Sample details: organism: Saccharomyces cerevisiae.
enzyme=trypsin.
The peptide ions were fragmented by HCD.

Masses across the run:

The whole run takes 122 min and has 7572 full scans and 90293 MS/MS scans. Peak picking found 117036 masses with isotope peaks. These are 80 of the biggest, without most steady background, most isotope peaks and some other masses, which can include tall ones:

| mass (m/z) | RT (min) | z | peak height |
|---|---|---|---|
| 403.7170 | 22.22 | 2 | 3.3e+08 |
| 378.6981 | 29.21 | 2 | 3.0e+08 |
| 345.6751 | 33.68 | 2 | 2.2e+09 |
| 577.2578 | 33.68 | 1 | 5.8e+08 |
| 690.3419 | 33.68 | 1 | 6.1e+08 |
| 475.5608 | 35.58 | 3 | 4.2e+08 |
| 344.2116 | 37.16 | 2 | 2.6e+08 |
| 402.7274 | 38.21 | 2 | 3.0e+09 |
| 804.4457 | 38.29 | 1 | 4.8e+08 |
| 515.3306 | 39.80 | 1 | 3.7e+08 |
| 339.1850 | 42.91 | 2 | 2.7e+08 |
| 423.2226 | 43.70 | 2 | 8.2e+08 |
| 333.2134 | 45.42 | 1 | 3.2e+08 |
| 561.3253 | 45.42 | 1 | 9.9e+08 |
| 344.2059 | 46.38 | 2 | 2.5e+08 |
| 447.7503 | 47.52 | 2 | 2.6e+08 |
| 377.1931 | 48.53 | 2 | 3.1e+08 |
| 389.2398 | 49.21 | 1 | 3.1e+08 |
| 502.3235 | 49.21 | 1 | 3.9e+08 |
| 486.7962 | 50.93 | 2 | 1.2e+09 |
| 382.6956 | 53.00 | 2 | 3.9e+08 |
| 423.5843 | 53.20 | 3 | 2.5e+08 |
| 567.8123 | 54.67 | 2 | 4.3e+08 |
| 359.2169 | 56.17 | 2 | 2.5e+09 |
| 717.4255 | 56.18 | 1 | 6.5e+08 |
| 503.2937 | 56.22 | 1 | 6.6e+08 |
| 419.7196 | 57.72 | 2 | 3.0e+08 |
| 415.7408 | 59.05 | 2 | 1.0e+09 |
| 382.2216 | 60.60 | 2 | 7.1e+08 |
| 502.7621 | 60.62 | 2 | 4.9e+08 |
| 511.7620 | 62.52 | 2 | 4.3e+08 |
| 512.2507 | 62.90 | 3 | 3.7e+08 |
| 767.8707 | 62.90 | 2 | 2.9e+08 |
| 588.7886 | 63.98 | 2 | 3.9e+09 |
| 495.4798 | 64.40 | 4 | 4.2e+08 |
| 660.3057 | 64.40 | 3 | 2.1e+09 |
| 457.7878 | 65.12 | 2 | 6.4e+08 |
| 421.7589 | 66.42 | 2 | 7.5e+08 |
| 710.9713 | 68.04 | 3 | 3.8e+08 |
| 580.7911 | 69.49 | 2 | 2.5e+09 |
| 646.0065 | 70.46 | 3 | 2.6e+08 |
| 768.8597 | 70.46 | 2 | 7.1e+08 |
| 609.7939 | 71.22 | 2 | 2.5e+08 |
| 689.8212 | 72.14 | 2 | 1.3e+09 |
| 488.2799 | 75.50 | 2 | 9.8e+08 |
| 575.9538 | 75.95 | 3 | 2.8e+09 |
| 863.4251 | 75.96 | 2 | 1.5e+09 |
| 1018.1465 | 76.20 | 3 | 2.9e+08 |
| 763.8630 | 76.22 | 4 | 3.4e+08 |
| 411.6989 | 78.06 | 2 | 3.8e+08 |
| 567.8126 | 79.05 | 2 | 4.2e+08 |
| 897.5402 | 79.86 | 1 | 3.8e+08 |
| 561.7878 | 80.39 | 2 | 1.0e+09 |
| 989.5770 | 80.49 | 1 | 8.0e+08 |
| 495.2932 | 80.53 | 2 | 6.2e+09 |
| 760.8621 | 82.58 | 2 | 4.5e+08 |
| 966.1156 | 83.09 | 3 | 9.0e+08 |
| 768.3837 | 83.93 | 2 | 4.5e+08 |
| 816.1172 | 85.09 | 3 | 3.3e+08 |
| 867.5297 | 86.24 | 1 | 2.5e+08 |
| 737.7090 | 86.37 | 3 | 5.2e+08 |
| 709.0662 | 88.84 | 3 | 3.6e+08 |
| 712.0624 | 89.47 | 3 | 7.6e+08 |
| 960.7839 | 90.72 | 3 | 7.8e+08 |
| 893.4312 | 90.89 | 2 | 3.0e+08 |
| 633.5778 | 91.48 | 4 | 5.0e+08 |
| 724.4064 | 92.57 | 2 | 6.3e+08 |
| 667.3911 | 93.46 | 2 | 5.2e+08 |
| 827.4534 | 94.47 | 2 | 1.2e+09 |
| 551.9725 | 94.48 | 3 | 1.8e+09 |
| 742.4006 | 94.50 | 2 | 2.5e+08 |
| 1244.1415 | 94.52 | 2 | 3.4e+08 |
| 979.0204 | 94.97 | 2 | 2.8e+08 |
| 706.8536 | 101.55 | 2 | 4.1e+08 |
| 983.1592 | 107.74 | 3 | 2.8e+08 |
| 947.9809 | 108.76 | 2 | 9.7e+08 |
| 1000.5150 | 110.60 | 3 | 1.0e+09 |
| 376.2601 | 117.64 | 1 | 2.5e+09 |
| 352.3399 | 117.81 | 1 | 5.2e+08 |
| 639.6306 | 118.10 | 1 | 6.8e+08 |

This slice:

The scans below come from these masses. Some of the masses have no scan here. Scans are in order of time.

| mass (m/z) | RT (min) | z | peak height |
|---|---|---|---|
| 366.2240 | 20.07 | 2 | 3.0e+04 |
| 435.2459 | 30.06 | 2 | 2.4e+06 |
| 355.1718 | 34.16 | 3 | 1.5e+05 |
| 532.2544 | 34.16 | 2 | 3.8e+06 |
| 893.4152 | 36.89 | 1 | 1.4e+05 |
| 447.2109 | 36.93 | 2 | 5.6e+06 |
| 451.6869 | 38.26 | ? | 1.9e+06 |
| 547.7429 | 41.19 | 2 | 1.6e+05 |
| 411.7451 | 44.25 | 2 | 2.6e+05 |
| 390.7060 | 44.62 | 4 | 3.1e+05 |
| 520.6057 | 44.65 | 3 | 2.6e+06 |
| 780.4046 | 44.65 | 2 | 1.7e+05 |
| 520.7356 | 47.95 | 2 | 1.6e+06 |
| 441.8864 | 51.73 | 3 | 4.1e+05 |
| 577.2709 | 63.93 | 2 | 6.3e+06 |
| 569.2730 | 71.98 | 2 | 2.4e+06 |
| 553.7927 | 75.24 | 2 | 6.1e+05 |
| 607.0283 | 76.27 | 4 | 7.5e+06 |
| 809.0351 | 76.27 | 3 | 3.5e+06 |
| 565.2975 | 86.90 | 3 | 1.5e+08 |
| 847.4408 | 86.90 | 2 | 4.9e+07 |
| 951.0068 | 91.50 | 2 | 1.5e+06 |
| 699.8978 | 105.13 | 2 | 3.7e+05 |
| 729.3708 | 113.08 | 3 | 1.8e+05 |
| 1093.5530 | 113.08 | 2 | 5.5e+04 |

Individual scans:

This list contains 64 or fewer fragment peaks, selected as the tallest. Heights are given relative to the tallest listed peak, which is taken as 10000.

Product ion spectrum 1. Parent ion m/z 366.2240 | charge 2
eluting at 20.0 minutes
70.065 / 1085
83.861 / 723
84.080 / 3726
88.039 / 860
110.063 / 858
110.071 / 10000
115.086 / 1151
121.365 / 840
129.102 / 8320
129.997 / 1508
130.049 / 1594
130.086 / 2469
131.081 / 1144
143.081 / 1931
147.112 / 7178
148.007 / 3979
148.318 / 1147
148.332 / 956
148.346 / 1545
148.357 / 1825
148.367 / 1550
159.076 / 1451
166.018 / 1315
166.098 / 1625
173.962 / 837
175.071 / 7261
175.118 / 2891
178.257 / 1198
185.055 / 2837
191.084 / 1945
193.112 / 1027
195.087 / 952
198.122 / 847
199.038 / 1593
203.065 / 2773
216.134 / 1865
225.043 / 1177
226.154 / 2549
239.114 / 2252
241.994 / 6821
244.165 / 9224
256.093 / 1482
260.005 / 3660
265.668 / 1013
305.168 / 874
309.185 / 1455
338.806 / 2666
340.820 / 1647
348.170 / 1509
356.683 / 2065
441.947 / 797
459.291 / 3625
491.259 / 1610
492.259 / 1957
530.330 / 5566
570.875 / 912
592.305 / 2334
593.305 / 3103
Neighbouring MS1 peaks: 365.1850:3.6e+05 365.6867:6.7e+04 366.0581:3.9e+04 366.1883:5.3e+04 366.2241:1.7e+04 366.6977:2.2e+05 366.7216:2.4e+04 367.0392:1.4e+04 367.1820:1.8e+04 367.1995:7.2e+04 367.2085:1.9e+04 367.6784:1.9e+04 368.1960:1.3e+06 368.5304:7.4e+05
Annotated peaks: no assignments
Putative peptide: no peptide assigned

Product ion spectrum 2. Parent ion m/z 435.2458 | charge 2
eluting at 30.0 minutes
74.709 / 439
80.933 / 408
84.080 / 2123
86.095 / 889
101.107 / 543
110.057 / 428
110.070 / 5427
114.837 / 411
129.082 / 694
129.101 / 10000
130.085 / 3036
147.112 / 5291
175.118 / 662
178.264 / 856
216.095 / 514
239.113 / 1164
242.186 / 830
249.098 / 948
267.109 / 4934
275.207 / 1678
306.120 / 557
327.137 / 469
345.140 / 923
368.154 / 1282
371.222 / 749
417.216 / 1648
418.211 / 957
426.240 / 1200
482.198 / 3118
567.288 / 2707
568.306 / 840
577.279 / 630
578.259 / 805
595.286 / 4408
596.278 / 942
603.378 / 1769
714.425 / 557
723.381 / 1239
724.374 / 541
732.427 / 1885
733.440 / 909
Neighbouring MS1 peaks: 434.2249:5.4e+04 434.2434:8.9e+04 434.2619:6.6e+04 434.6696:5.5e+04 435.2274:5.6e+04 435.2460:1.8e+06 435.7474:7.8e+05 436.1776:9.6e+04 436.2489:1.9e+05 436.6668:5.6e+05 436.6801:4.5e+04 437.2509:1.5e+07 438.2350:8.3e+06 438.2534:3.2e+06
Annotated peaks: y1+ = 147.112; y2+ = 275.207; y5+ = 603.378; y6+ = 732.427; b2+ = 267.109; b3+ = 368.154; b4+ = 482.198; b5+ = 595.286; b6+ = 723.381; y1-H2O+ = 129.101; y1-NH3+ = 130.085; y6-H2O+ = 714.425; b2-H2O+ = 249.098; b5-H2O+ = 577.279; b5-NH3+ = 578.259; a2+ = 239.113; a5+ = 567.288; precursor-H2O++ = 426.240; internal TN = 216.095; internal LK = 242.186; internal ETN = 345.140; K-NH3 immonium = 84.080; L/I immonium = 86.095; K immonium = 101.107; H immonium = 110.070
Putative peptide: HETNLKK
P(correct): 0.99
Next best: none

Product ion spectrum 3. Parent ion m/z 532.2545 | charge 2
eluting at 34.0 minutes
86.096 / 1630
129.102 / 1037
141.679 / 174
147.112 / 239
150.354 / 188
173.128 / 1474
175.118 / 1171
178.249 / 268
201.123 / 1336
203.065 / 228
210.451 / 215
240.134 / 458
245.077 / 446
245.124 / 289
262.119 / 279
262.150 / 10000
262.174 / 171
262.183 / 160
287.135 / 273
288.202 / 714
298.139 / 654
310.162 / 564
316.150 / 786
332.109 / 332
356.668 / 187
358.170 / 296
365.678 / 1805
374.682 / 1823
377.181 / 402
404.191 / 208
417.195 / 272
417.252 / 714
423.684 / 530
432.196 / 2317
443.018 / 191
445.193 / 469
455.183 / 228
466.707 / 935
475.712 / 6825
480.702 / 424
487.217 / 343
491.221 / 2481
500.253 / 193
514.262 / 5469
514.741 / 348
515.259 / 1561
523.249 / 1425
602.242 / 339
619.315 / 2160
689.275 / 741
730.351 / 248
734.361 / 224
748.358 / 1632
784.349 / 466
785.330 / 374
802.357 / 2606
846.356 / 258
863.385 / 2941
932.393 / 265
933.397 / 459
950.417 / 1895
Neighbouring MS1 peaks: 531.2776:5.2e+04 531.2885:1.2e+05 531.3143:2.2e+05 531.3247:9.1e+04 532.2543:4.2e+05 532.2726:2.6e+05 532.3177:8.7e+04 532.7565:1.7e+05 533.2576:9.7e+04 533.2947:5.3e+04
Annotated peaks: y1+ = 175.118; y2+ = 262.150; y3+ = 377.181; y4+ = 491.221; y5+ = 619.315; y5++ = 310.162; y6+ = 748.358; y6++ = 374.682; y7+ = 863.385; y7++ = 432.196; y8+ = 950.417; y8++ = 475.712; b2+ = 201.123; b3+ = 316.150; b4+ = 445.193; b7+ = 802.357; y2-NH3+ = 245.124; y6-H2O+ = 730.351; y6-H2O++ = 365.678; y7-NH3+ = 846.356; y7-NH3++ = 423.684; y8-NH3+ = 933.397; y8-H2O++ = 466.707; b3-H2O+ = 298.139; b7-H2O+ = 784.349; b7-NH3+ = 785.330; a2+ = 173.128; a4+ = 417.195; precursor-H2O++ = 523.249; internal SD = 203.065; internal DE = 245.077; internal SDE = 332.109; internal KND = 358.170; internal DEKN = 487.217; L/I immonium = 86.096
Putative peptide: LSDEKNDSR
P(correct): 0.99
Next best: none

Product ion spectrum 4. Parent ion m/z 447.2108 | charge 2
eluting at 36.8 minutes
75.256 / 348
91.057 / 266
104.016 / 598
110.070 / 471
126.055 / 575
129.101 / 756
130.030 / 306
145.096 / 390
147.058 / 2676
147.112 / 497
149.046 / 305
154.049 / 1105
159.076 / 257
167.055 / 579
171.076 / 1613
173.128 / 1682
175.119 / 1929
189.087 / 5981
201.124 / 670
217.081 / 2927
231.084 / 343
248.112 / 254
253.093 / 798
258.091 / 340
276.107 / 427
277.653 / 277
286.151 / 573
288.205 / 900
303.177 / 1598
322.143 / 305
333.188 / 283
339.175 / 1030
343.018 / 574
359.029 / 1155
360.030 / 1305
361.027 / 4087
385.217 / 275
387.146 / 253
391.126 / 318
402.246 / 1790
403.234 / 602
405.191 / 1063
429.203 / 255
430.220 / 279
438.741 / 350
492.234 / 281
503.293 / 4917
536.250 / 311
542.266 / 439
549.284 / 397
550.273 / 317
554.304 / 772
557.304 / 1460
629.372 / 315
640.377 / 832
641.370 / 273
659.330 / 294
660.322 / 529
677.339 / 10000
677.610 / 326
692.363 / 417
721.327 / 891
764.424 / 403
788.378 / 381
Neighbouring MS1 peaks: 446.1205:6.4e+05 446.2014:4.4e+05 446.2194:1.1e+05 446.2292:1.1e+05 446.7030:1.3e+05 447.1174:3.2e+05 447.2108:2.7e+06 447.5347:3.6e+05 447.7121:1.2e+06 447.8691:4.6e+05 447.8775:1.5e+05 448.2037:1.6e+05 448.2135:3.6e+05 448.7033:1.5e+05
Annotated peaks: y1+ = 175.119; y2+ = 303.177; y3+ = 402.246; y4+ = 503.293; y5+ = 677.339; y5++ = 339.175; b2+ = 217.081; b3+ = 391.126; y2-NH3+ = 286.151; y3-NH3+ = 385.217; y5-H2O+ = 659.330; y6-H2O+ = 788.378; a2+ = 189.087; internal TV-CO = 173.128; internal TV = 201.124
Putative peptide: SEC[+71.0371]TVQR
P(correct): 0.90
Next best: none

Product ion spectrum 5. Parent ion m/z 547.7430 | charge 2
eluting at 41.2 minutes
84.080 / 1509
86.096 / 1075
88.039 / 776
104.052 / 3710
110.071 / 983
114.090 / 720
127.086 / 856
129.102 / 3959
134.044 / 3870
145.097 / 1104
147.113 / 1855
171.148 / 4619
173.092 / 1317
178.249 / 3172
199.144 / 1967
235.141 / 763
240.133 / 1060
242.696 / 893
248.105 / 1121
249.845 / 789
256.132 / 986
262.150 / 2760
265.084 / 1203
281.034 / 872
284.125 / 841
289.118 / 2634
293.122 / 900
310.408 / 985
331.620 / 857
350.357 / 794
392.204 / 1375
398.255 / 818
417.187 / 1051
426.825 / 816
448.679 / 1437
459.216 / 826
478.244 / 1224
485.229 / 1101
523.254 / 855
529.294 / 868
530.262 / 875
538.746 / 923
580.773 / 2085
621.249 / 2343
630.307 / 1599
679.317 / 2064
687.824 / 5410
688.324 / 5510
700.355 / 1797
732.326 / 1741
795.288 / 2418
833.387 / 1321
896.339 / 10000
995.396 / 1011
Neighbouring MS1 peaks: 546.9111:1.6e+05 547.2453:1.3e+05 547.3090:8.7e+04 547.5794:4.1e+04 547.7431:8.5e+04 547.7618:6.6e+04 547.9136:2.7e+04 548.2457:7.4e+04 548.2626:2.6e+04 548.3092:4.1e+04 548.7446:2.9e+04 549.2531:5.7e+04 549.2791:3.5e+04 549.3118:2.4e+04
Annotated peaks: y2+ = 262.150; y5+ = 621.249; y6+ = 795.288; y7+ = 896.339; y7++ = 448.679; y8+ = 995.396; b2+ = 199.144; a2+ = 171.148; precursor-H2O++ = 538.746; D immonium = 88.039
Putative peptide: VVTC[+71.0371]DEDSR
P(correct): 0.90
Next best: none

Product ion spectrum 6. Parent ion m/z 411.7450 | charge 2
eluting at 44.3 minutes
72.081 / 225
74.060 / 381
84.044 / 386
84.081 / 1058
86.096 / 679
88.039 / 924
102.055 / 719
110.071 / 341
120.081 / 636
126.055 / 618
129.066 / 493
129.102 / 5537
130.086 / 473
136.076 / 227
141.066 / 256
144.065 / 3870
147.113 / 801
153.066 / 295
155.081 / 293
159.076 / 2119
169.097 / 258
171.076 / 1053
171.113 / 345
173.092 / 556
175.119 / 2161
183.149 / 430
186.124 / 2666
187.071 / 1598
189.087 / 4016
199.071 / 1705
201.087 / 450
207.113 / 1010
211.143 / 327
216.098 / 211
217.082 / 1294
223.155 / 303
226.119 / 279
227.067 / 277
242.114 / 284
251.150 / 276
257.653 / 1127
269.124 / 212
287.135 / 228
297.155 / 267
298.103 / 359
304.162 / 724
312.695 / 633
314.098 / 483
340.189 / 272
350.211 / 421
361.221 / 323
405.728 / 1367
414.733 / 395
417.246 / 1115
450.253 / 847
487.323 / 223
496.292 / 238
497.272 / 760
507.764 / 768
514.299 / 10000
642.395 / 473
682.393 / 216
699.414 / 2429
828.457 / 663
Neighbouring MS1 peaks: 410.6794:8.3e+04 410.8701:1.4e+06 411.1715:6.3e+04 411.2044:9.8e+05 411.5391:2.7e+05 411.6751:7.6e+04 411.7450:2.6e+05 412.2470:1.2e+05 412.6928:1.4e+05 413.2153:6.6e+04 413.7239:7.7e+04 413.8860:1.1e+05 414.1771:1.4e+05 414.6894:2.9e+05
Annotated peaks: y1+ = 147.113; y4+ = 487.323; y5++ = 312.695; y6++ = 361.221; y1-H2O+ = 129.102; y1-NH3+ = 130.086; a1+ = 74.060; a2+ = 171.113; K-NH3 immonium = 84.081; L/I immonium = 86.096; H immonium = 110.071
Putative peptide: TPHIINK
P(correct): 0.75
Next best: none
Likely also present: DTDAEGKPLER (3+), giving y1+ = 175.119; b2+ = 217.082; y2+ = 304.162; y3+ = 417.246; y4+ = 514.299; y5+ = 642.395; y6+ = 699.414; y7+ = 828.457

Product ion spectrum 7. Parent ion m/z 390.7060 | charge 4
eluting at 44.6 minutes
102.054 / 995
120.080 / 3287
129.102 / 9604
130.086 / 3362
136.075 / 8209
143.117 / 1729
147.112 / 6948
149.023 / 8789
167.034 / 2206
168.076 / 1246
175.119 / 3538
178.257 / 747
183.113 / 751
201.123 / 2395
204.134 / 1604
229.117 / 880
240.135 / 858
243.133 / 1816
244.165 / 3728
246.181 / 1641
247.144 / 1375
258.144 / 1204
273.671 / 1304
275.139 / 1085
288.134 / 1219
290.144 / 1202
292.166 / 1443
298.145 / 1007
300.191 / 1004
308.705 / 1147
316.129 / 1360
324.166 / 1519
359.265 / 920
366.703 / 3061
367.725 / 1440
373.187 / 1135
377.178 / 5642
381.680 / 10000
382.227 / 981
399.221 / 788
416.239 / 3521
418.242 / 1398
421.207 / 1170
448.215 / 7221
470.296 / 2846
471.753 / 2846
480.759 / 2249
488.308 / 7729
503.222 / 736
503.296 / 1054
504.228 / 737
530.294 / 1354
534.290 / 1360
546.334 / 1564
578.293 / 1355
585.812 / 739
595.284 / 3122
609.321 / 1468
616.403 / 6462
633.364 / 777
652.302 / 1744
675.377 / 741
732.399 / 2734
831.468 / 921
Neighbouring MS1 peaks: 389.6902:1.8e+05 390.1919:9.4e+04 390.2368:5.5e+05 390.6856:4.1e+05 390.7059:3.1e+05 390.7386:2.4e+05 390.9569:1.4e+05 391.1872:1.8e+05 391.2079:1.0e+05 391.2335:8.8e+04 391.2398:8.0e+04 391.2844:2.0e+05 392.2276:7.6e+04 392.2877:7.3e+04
Annotated peaks: y1+ = 175.119; y2+ = 290.144; y3+ = 418.242; y4+ = 546.334; y4++ = 273.671; y5+ = 675.377; y6+ = 732.399; y6++ = 366.703; y7+ = 831.468; y7++ = 416.239; y8++ = 480.759; y9++ = 530.294; y8-H2O++ = 471.753; y10-H2O++ = 585.812; a2+ = 129.102; E immonium = 102.054
Putative peptide: VGGASEVEVGEKKDR
P(correct): 0.99
Next best: none

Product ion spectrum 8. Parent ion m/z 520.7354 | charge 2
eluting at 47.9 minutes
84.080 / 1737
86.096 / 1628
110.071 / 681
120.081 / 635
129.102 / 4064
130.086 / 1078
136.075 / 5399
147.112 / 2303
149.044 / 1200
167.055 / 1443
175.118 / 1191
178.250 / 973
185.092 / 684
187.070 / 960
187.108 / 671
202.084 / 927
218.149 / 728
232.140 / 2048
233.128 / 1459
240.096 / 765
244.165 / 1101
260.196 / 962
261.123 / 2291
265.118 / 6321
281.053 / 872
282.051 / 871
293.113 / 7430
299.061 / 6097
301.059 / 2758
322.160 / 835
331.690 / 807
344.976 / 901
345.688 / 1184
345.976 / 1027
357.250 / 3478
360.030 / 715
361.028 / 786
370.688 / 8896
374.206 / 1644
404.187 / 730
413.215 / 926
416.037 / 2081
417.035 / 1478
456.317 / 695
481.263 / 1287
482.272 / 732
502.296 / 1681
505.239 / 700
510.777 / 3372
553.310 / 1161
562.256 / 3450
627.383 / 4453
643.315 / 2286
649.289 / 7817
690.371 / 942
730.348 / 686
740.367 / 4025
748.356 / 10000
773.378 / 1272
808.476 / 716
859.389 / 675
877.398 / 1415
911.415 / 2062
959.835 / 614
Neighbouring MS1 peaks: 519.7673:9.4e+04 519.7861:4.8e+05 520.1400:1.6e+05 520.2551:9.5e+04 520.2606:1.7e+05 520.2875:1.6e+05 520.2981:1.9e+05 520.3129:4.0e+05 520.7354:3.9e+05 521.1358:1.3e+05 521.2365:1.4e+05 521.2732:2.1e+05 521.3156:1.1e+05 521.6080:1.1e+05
Annotated peaks: y1+ = 175.118; y2+ = 232.140; y4+ = 404.187; y5+ = 505.239; y6+ = 562.256; y7+ = 649.289; y8+ = 748.356; y9+ = 877.398; b2+ = 293.113; y8-H2O+ = 730.348; y9-H2O+ = 859.389; a2+ = 265.118; Y immonium = 136.075
Putative peptide: YEVSGTGDGR
P(correct): 0.99
Next best: none

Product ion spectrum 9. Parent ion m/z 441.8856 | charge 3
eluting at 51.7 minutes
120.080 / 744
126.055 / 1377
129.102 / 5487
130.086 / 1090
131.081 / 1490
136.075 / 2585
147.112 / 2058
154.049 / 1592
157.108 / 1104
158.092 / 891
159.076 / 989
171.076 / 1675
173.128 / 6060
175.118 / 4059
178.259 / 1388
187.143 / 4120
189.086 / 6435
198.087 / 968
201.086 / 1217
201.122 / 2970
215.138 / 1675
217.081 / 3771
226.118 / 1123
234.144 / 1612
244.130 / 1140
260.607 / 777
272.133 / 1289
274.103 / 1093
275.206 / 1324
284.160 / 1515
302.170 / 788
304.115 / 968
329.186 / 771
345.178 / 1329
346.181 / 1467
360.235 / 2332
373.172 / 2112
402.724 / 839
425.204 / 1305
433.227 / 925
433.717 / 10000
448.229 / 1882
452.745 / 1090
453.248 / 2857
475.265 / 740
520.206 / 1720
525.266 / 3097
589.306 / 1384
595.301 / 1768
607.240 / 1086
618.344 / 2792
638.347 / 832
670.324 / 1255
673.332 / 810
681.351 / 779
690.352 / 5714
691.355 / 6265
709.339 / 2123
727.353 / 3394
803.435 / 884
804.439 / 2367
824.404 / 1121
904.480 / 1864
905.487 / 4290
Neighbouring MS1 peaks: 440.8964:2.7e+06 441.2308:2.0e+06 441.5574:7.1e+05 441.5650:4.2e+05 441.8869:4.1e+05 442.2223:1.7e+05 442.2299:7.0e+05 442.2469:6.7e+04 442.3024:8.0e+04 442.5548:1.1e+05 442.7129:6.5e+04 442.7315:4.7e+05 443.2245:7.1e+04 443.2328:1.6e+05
Annotated peaks: no assignments
Putative peptide: not identified

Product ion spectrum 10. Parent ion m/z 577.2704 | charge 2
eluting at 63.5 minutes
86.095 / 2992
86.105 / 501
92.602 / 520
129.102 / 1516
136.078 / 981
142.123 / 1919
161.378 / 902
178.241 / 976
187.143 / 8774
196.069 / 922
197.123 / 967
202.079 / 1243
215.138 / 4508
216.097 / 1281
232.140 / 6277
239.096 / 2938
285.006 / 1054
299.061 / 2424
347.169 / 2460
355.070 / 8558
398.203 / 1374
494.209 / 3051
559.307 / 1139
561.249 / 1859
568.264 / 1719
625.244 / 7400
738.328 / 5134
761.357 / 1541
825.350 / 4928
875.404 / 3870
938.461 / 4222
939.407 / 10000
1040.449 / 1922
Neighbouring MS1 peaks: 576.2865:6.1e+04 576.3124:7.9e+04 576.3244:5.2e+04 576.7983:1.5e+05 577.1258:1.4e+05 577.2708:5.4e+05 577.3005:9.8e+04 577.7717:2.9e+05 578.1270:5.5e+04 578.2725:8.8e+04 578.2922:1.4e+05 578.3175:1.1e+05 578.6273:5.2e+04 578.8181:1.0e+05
Annotated peaks: y4+ = 625.244; y5+ = 738.328; y6+ = 825.350; y7+ = 939.407; y8+ = 1040.449; b2+ = 215.138; y6-CH4SO+ = 761.357; y7-CH4SO+ = 875.404; b4-H2O+ = 398.203; a2+ = 187.143; precursor-H2O++ = 568.264; internal TN = 216.097; L/I immonium = 86.095
Putative peptide: LTNSLM[+15.9949]EC[+71.0371]R
P(correct): 0.45
Next best: LTNLSM[+15.9949]EC[+71.0371]R (0.30)
Two adjacent residues could be the other way round.

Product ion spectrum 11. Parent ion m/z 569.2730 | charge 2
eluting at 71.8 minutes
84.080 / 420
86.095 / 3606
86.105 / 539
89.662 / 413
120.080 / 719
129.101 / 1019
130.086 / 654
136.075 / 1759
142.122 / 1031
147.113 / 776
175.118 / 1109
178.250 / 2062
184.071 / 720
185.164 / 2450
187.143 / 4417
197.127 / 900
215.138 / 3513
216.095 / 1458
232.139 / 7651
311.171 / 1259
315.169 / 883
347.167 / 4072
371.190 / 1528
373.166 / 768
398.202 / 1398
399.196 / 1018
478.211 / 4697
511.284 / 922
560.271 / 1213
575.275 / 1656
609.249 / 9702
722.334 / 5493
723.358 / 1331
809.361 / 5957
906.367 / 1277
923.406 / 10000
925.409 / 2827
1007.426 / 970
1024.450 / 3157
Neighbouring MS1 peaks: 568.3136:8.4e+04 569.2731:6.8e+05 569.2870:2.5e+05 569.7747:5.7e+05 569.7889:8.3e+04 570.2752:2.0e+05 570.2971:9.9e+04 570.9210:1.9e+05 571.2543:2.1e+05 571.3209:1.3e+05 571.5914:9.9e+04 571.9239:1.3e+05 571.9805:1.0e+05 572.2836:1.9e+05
Annotated peaks: y1+ = 175.118; y3+ = 478.211; y4+ = 609.249; y6+ = 809.361; y7+ = 923.406; y8+ = 1024.450; b2+ = 215.138; y7-NH3+ = 906.367; y8-NH3+ = 1007.426; b2-H2O+ = 197.127; b3-H2O+ = 311.171; b5-H2O+ = 511.284; a2+ = 187.143; precursor-H2O++ = 560.271; internal TN = 216.095; L/I immonium = 86.095
Putative peptide: LTNLSMEC[+71.0371]R
P(correct): 0.45
Next best: LTNSLMEC[+71.0371]R (0.45)
Two adjacent residues could be the other way round.

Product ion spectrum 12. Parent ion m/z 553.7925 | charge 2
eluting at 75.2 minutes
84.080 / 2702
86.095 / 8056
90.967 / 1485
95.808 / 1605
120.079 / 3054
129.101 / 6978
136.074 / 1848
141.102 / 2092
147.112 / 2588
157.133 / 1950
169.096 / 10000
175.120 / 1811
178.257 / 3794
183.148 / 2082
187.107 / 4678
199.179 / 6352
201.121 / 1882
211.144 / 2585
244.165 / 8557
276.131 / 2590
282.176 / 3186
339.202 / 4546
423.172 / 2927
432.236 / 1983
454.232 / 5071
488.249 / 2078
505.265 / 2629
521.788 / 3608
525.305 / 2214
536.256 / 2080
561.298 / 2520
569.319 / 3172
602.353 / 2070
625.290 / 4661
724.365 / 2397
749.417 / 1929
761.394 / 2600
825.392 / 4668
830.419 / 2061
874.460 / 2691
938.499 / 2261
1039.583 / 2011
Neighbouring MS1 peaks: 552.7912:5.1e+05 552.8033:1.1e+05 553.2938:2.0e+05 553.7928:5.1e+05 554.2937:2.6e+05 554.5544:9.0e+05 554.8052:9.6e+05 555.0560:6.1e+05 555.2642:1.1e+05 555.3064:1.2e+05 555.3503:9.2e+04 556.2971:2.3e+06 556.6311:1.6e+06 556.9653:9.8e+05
Annotated peaks: y1+ = 147.112; y5+ = 625.290; y6+ = 724.365; y7+ = 825.392; y8+ = 938.499; y9++ = 505.265; b2+ = 169.096; b3+ = 282.176; y1-H2O+ = 129.101; a2+ = 141.102; precursor-CH4SO++ = 521.788; K-NH3 immonium = 84.080; L/I immonium = 86.095
Putative peptide: PAITVHGHM[Oxidation]K
P(correct): 0.99
Next best: none

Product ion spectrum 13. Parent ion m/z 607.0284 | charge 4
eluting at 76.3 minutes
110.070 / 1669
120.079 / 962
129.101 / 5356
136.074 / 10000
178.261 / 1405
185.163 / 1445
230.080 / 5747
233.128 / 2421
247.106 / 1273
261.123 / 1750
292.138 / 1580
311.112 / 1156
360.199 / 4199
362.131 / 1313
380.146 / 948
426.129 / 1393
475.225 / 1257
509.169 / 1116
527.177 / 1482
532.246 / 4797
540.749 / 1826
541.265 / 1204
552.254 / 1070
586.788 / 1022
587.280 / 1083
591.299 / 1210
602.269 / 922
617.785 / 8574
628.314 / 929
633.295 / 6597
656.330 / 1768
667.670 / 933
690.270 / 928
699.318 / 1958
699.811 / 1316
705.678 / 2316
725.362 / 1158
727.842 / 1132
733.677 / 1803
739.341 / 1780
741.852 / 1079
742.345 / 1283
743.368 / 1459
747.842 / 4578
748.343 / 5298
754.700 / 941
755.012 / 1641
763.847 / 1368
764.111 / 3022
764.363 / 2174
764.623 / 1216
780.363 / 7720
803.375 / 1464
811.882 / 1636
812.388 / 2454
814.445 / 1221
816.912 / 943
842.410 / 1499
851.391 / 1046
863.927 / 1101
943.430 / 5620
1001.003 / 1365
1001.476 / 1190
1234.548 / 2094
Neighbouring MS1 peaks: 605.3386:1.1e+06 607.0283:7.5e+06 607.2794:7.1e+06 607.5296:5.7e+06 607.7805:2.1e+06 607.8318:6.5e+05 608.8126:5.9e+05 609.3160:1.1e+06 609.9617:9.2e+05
Annotated peaks: y4+ = 360.199; y5+ = 475.225; y6+ = 532.246; y7+ = 633.295; y8+ = 780.363; y9+ = 943.430; y10++ = 540.749; y12+ = 1234.548; y12++ = 617.785; y13++ = 699.318; y14++ = 747.842; y15++ = 811.882; y19+++ = 705.678; b3+ = 426.129; b4+ = 527.177; b12++ = 741.852; y14-NH3++ = 739.341; y15-NH3++ = 803.375; b2-CH4SO+ = 247.106; b4-H2O+ = 509.169; internal PY-CO = 233.128; internal PY = 261.123; internal PGH = 292.138; internal DTY = 380.146; internal PYPGH = 552.254; internal PGHYF = 602.269; H immonium = 110.070; F immonium = 120.079; Y immonium = 136.074; y14++ isotope = 748.343; y15++ isotope = 812.388
Putative peptide: YM[Oxidation]DTYLKPYPGHYFTGDGAGR
P(correct): 0.99
Next best: none

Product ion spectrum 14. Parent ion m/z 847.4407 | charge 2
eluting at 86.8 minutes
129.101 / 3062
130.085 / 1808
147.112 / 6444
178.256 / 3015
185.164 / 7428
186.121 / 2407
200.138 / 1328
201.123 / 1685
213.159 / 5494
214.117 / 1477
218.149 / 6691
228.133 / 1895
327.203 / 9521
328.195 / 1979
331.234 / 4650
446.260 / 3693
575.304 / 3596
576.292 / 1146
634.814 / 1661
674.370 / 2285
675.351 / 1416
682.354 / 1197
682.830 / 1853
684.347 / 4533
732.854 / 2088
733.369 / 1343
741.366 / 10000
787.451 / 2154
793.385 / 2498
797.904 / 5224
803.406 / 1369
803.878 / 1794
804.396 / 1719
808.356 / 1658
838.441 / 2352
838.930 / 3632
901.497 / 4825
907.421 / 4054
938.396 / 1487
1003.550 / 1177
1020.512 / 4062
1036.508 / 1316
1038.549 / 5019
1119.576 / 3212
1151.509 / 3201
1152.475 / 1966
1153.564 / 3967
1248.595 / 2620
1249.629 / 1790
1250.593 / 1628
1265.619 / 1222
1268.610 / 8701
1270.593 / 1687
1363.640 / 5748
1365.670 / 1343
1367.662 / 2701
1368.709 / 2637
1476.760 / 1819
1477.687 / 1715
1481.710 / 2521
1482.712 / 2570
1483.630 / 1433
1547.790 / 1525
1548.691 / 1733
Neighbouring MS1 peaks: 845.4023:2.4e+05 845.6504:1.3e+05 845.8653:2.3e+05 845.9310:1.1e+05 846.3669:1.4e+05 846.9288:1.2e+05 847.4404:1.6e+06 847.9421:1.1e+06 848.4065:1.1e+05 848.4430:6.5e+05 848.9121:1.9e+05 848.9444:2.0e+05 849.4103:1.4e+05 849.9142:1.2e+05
Annotated peaks: y1+ = 147.112; y2+ = 218.149; y3+ = 331.234; y4+ = 446.260; y5+ = 575.304; y6+ = 674.370; y7+ = 787.451; y8+ = 901.497; y9+ = 1038.549; y10+ = 1153.564; y11+ = 1268.610; y11++ = 634.814; y12+ = 1367.662; y12++ = 684.347; y13+ = 1481.710; y13++ = 741.366; y14++ = 797.904; b2+ = 213.159; b3+ = 327.203; b7+ = 793.385; b8+ = 907.421; b9+ = 1020.512; b10+ = 1119.576; b12+ = 1363.640; b13+ = 1476.760; b14+ = 1547.790; y1-H2O+ = 129.101; y1-NH3+ = 130.085; y2-H2O+ = 200.138; y2-NH3+ = 201.123; y11-H2O+ = 1250.593; y12-H2O++ = 675.351; y13-NH3++ = 732.854; a2+ = 185.164; precursor-H2O++ = 838.441; precursor-NH3++ = 838.930; internal NV-CO = 186.121; internal NV = 214.117; internal LN = 228.133; y13+ isotope = 1482.712
Putative peptide: VLNVDDHNLVEDLAK
P(correct): 0.99
Next best: none

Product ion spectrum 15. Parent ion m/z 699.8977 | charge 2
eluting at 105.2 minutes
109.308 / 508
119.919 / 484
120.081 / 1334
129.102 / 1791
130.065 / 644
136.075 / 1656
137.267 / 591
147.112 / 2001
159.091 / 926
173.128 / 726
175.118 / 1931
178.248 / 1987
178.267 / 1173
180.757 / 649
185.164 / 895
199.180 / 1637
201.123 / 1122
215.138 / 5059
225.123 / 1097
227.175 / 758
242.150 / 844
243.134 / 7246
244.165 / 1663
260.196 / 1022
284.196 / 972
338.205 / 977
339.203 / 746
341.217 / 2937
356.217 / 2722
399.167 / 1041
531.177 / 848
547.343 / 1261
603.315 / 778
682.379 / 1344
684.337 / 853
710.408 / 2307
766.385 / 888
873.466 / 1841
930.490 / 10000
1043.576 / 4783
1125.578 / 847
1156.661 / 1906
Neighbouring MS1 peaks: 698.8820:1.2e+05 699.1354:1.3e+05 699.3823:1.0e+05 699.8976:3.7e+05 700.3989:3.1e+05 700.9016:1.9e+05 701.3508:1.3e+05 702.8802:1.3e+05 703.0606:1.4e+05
Annotated peaks: y1+ = 147.112; y2+ = 260.196; y5+ = 547.343; y6+ = 710.408; y7+ = 873.466; y8+ = 930.490; y9+ = 1043.576; y10+ = 1156.661; b2+ = 243.134; b3+ = 356.217; y1-H2O+ = 129.102; b2-H2O+ = 225.123; b3-H2O+ = 338.205; a2+ = 215.138; internal LL-CO = 199.180; internal LL = 227.175; internal LLG = 284.196; Y immonium = 136.075
Putative peptide: ELLLGYYTSVLK
P(correct): 0.99
Next best: none

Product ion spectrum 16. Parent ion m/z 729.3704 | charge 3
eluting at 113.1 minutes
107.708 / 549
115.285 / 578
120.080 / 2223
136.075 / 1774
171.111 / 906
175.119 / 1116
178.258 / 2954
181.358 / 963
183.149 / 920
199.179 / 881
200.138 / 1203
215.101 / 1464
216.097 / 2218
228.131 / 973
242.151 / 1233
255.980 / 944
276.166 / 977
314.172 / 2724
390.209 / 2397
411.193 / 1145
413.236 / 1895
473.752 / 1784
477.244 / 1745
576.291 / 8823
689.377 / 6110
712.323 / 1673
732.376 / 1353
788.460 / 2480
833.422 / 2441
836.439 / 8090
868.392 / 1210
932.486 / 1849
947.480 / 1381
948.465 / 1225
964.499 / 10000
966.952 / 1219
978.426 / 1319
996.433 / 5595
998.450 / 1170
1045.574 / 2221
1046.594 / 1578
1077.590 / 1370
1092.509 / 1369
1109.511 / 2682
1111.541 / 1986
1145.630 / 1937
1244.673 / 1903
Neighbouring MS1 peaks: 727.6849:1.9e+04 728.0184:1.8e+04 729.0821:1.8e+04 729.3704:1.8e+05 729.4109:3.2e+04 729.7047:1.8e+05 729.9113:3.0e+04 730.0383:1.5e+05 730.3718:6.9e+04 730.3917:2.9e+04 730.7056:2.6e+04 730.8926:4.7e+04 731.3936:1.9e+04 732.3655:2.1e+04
Annotated peaks: y1+ = 175.119; y2+ = 276.166; y3+ = 390.209; y4+ = 576.291; y5+ = 689.377; y6+ = 836.439; y7+ = 964.499; y8+ = 1077.590; b2+ = 228.131; b8+ = 996.433; b9+ = 1109.511; y7-NH3+ = 947.480; y7-H2O++ = 473.752; b8-H2O+ = 978.426; a2+ = 200.138; internal NT = 216.097; internal IQ = 242.151; F immonium = 120.080; Y immonium = 136.075
Putative peptide: QVLDM[Oxidation]TYELIQFIWNTR
P(correct): 0.99
Next best: none

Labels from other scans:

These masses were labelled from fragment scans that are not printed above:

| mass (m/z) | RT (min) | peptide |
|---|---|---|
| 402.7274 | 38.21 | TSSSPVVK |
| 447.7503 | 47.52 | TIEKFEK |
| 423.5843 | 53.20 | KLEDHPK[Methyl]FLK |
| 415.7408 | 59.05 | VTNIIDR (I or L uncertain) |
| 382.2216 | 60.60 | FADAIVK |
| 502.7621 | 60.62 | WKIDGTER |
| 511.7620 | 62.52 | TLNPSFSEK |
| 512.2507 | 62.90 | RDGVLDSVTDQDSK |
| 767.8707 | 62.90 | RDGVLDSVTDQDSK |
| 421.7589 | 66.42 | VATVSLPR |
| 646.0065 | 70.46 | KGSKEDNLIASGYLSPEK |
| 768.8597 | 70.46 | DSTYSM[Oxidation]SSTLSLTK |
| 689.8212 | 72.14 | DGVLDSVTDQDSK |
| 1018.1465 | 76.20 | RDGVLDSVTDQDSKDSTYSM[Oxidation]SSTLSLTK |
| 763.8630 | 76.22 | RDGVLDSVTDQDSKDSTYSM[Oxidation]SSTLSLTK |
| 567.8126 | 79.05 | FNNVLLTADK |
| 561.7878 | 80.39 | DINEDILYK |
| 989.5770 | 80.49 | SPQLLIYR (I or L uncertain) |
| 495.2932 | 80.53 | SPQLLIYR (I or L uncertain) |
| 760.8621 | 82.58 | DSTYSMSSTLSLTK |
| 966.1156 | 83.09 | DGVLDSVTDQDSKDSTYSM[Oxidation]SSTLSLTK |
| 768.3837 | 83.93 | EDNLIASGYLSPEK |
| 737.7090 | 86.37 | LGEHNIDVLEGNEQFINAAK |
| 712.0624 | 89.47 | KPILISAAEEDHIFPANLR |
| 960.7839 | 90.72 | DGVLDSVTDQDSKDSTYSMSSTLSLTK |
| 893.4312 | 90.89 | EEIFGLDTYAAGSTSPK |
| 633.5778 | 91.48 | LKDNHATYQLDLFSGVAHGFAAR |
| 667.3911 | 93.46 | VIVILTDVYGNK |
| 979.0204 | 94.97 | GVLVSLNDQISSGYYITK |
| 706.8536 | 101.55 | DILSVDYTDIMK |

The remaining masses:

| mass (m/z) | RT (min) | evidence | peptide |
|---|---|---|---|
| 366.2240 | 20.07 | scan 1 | unknown |
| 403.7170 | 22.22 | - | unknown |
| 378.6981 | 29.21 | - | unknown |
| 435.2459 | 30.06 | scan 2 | HETNLKK |
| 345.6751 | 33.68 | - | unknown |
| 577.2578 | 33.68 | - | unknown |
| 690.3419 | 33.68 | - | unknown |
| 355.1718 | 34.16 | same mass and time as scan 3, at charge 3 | LSDEKNDSR |
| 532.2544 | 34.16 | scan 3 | LSDEKNDSR |
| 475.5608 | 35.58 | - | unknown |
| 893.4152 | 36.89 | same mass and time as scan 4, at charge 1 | SEC[+71.0371]TVQR |
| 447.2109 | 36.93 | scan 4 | SEC[+71.0371]TVQR |
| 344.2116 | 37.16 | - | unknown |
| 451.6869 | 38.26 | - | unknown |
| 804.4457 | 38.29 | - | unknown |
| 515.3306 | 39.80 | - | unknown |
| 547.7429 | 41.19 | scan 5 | VVTC[+71.0371]DEDSR |
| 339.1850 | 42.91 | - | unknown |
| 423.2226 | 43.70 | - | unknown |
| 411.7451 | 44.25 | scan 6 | TPHIINK (uncertain) |
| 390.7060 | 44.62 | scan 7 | VGGASEVEVGEKKDR |
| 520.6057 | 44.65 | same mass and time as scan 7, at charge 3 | VGGASEVEVGEKKDR |
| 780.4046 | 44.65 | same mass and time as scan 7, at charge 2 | VGGASEVEVGEKKDR |
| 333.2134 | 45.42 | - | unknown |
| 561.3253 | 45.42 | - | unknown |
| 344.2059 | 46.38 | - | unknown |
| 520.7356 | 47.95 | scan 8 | YEVSGTGDGR |
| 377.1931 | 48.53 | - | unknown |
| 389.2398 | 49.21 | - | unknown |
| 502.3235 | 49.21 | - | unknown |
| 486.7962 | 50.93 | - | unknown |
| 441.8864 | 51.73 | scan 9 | unknown |
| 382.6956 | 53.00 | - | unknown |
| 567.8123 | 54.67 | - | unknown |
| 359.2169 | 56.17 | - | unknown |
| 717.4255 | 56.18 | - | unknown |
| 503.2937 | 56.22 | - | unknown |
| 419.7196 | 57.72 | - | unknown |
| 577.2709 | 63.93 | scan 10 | LTNSLM[+15.9949]EC[+71.0371]R (only a guess) |
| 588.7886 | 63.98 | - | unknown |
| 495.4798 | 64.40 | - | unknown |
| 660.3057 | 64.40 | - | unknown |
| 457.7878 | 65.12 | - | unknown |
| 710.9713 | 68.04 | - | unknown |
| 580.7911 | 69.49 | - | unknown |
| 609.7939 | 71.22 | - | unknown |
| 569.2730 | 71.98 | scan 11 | LTNLSMEC[+71.0371]R (only a guess) |
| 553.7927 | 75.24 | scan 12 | PAITVHGHM[Oxidation]K |
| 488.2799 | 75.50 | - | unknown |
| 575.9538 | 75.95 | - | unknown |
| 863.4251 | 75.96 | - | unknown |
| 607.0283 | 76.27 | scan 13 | YM[Oxidation]DTYLKPYPGHYFTGDGAGR |
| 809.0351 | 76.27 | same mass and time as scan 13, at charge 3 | YM[Oxidation]DTYLKPYPGHYFTGDGAGR |
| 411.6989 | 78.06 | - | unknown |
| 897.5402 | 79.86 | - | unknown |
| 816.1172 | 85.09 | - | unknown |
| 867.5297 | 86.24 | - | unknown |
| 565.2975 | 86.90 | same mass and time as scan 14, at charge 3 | VLNVDDHNLVEDLAK |
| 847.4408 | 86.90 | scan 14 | VLNVDDHNLVEDLAK |
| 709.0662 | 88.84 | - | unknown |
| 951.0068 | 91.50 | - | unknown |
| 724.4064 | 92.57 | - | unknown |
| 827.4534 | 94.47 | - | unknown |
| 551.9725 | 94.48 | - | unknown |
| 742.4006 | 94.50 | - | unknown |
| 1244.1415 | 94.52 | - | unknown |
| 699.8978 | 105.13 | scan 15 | ELLLGYYTSVLK |
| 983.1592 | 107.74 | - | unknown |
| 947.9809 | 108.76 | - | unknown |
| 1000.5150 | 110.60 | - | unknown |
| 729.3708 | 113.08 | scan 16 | QVLDM[Oxidation]TYELIQFIWNTR |
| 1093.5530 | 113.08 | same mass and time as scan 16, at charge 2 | QVLDM[Oxidation]TYELIQFIWNTR |
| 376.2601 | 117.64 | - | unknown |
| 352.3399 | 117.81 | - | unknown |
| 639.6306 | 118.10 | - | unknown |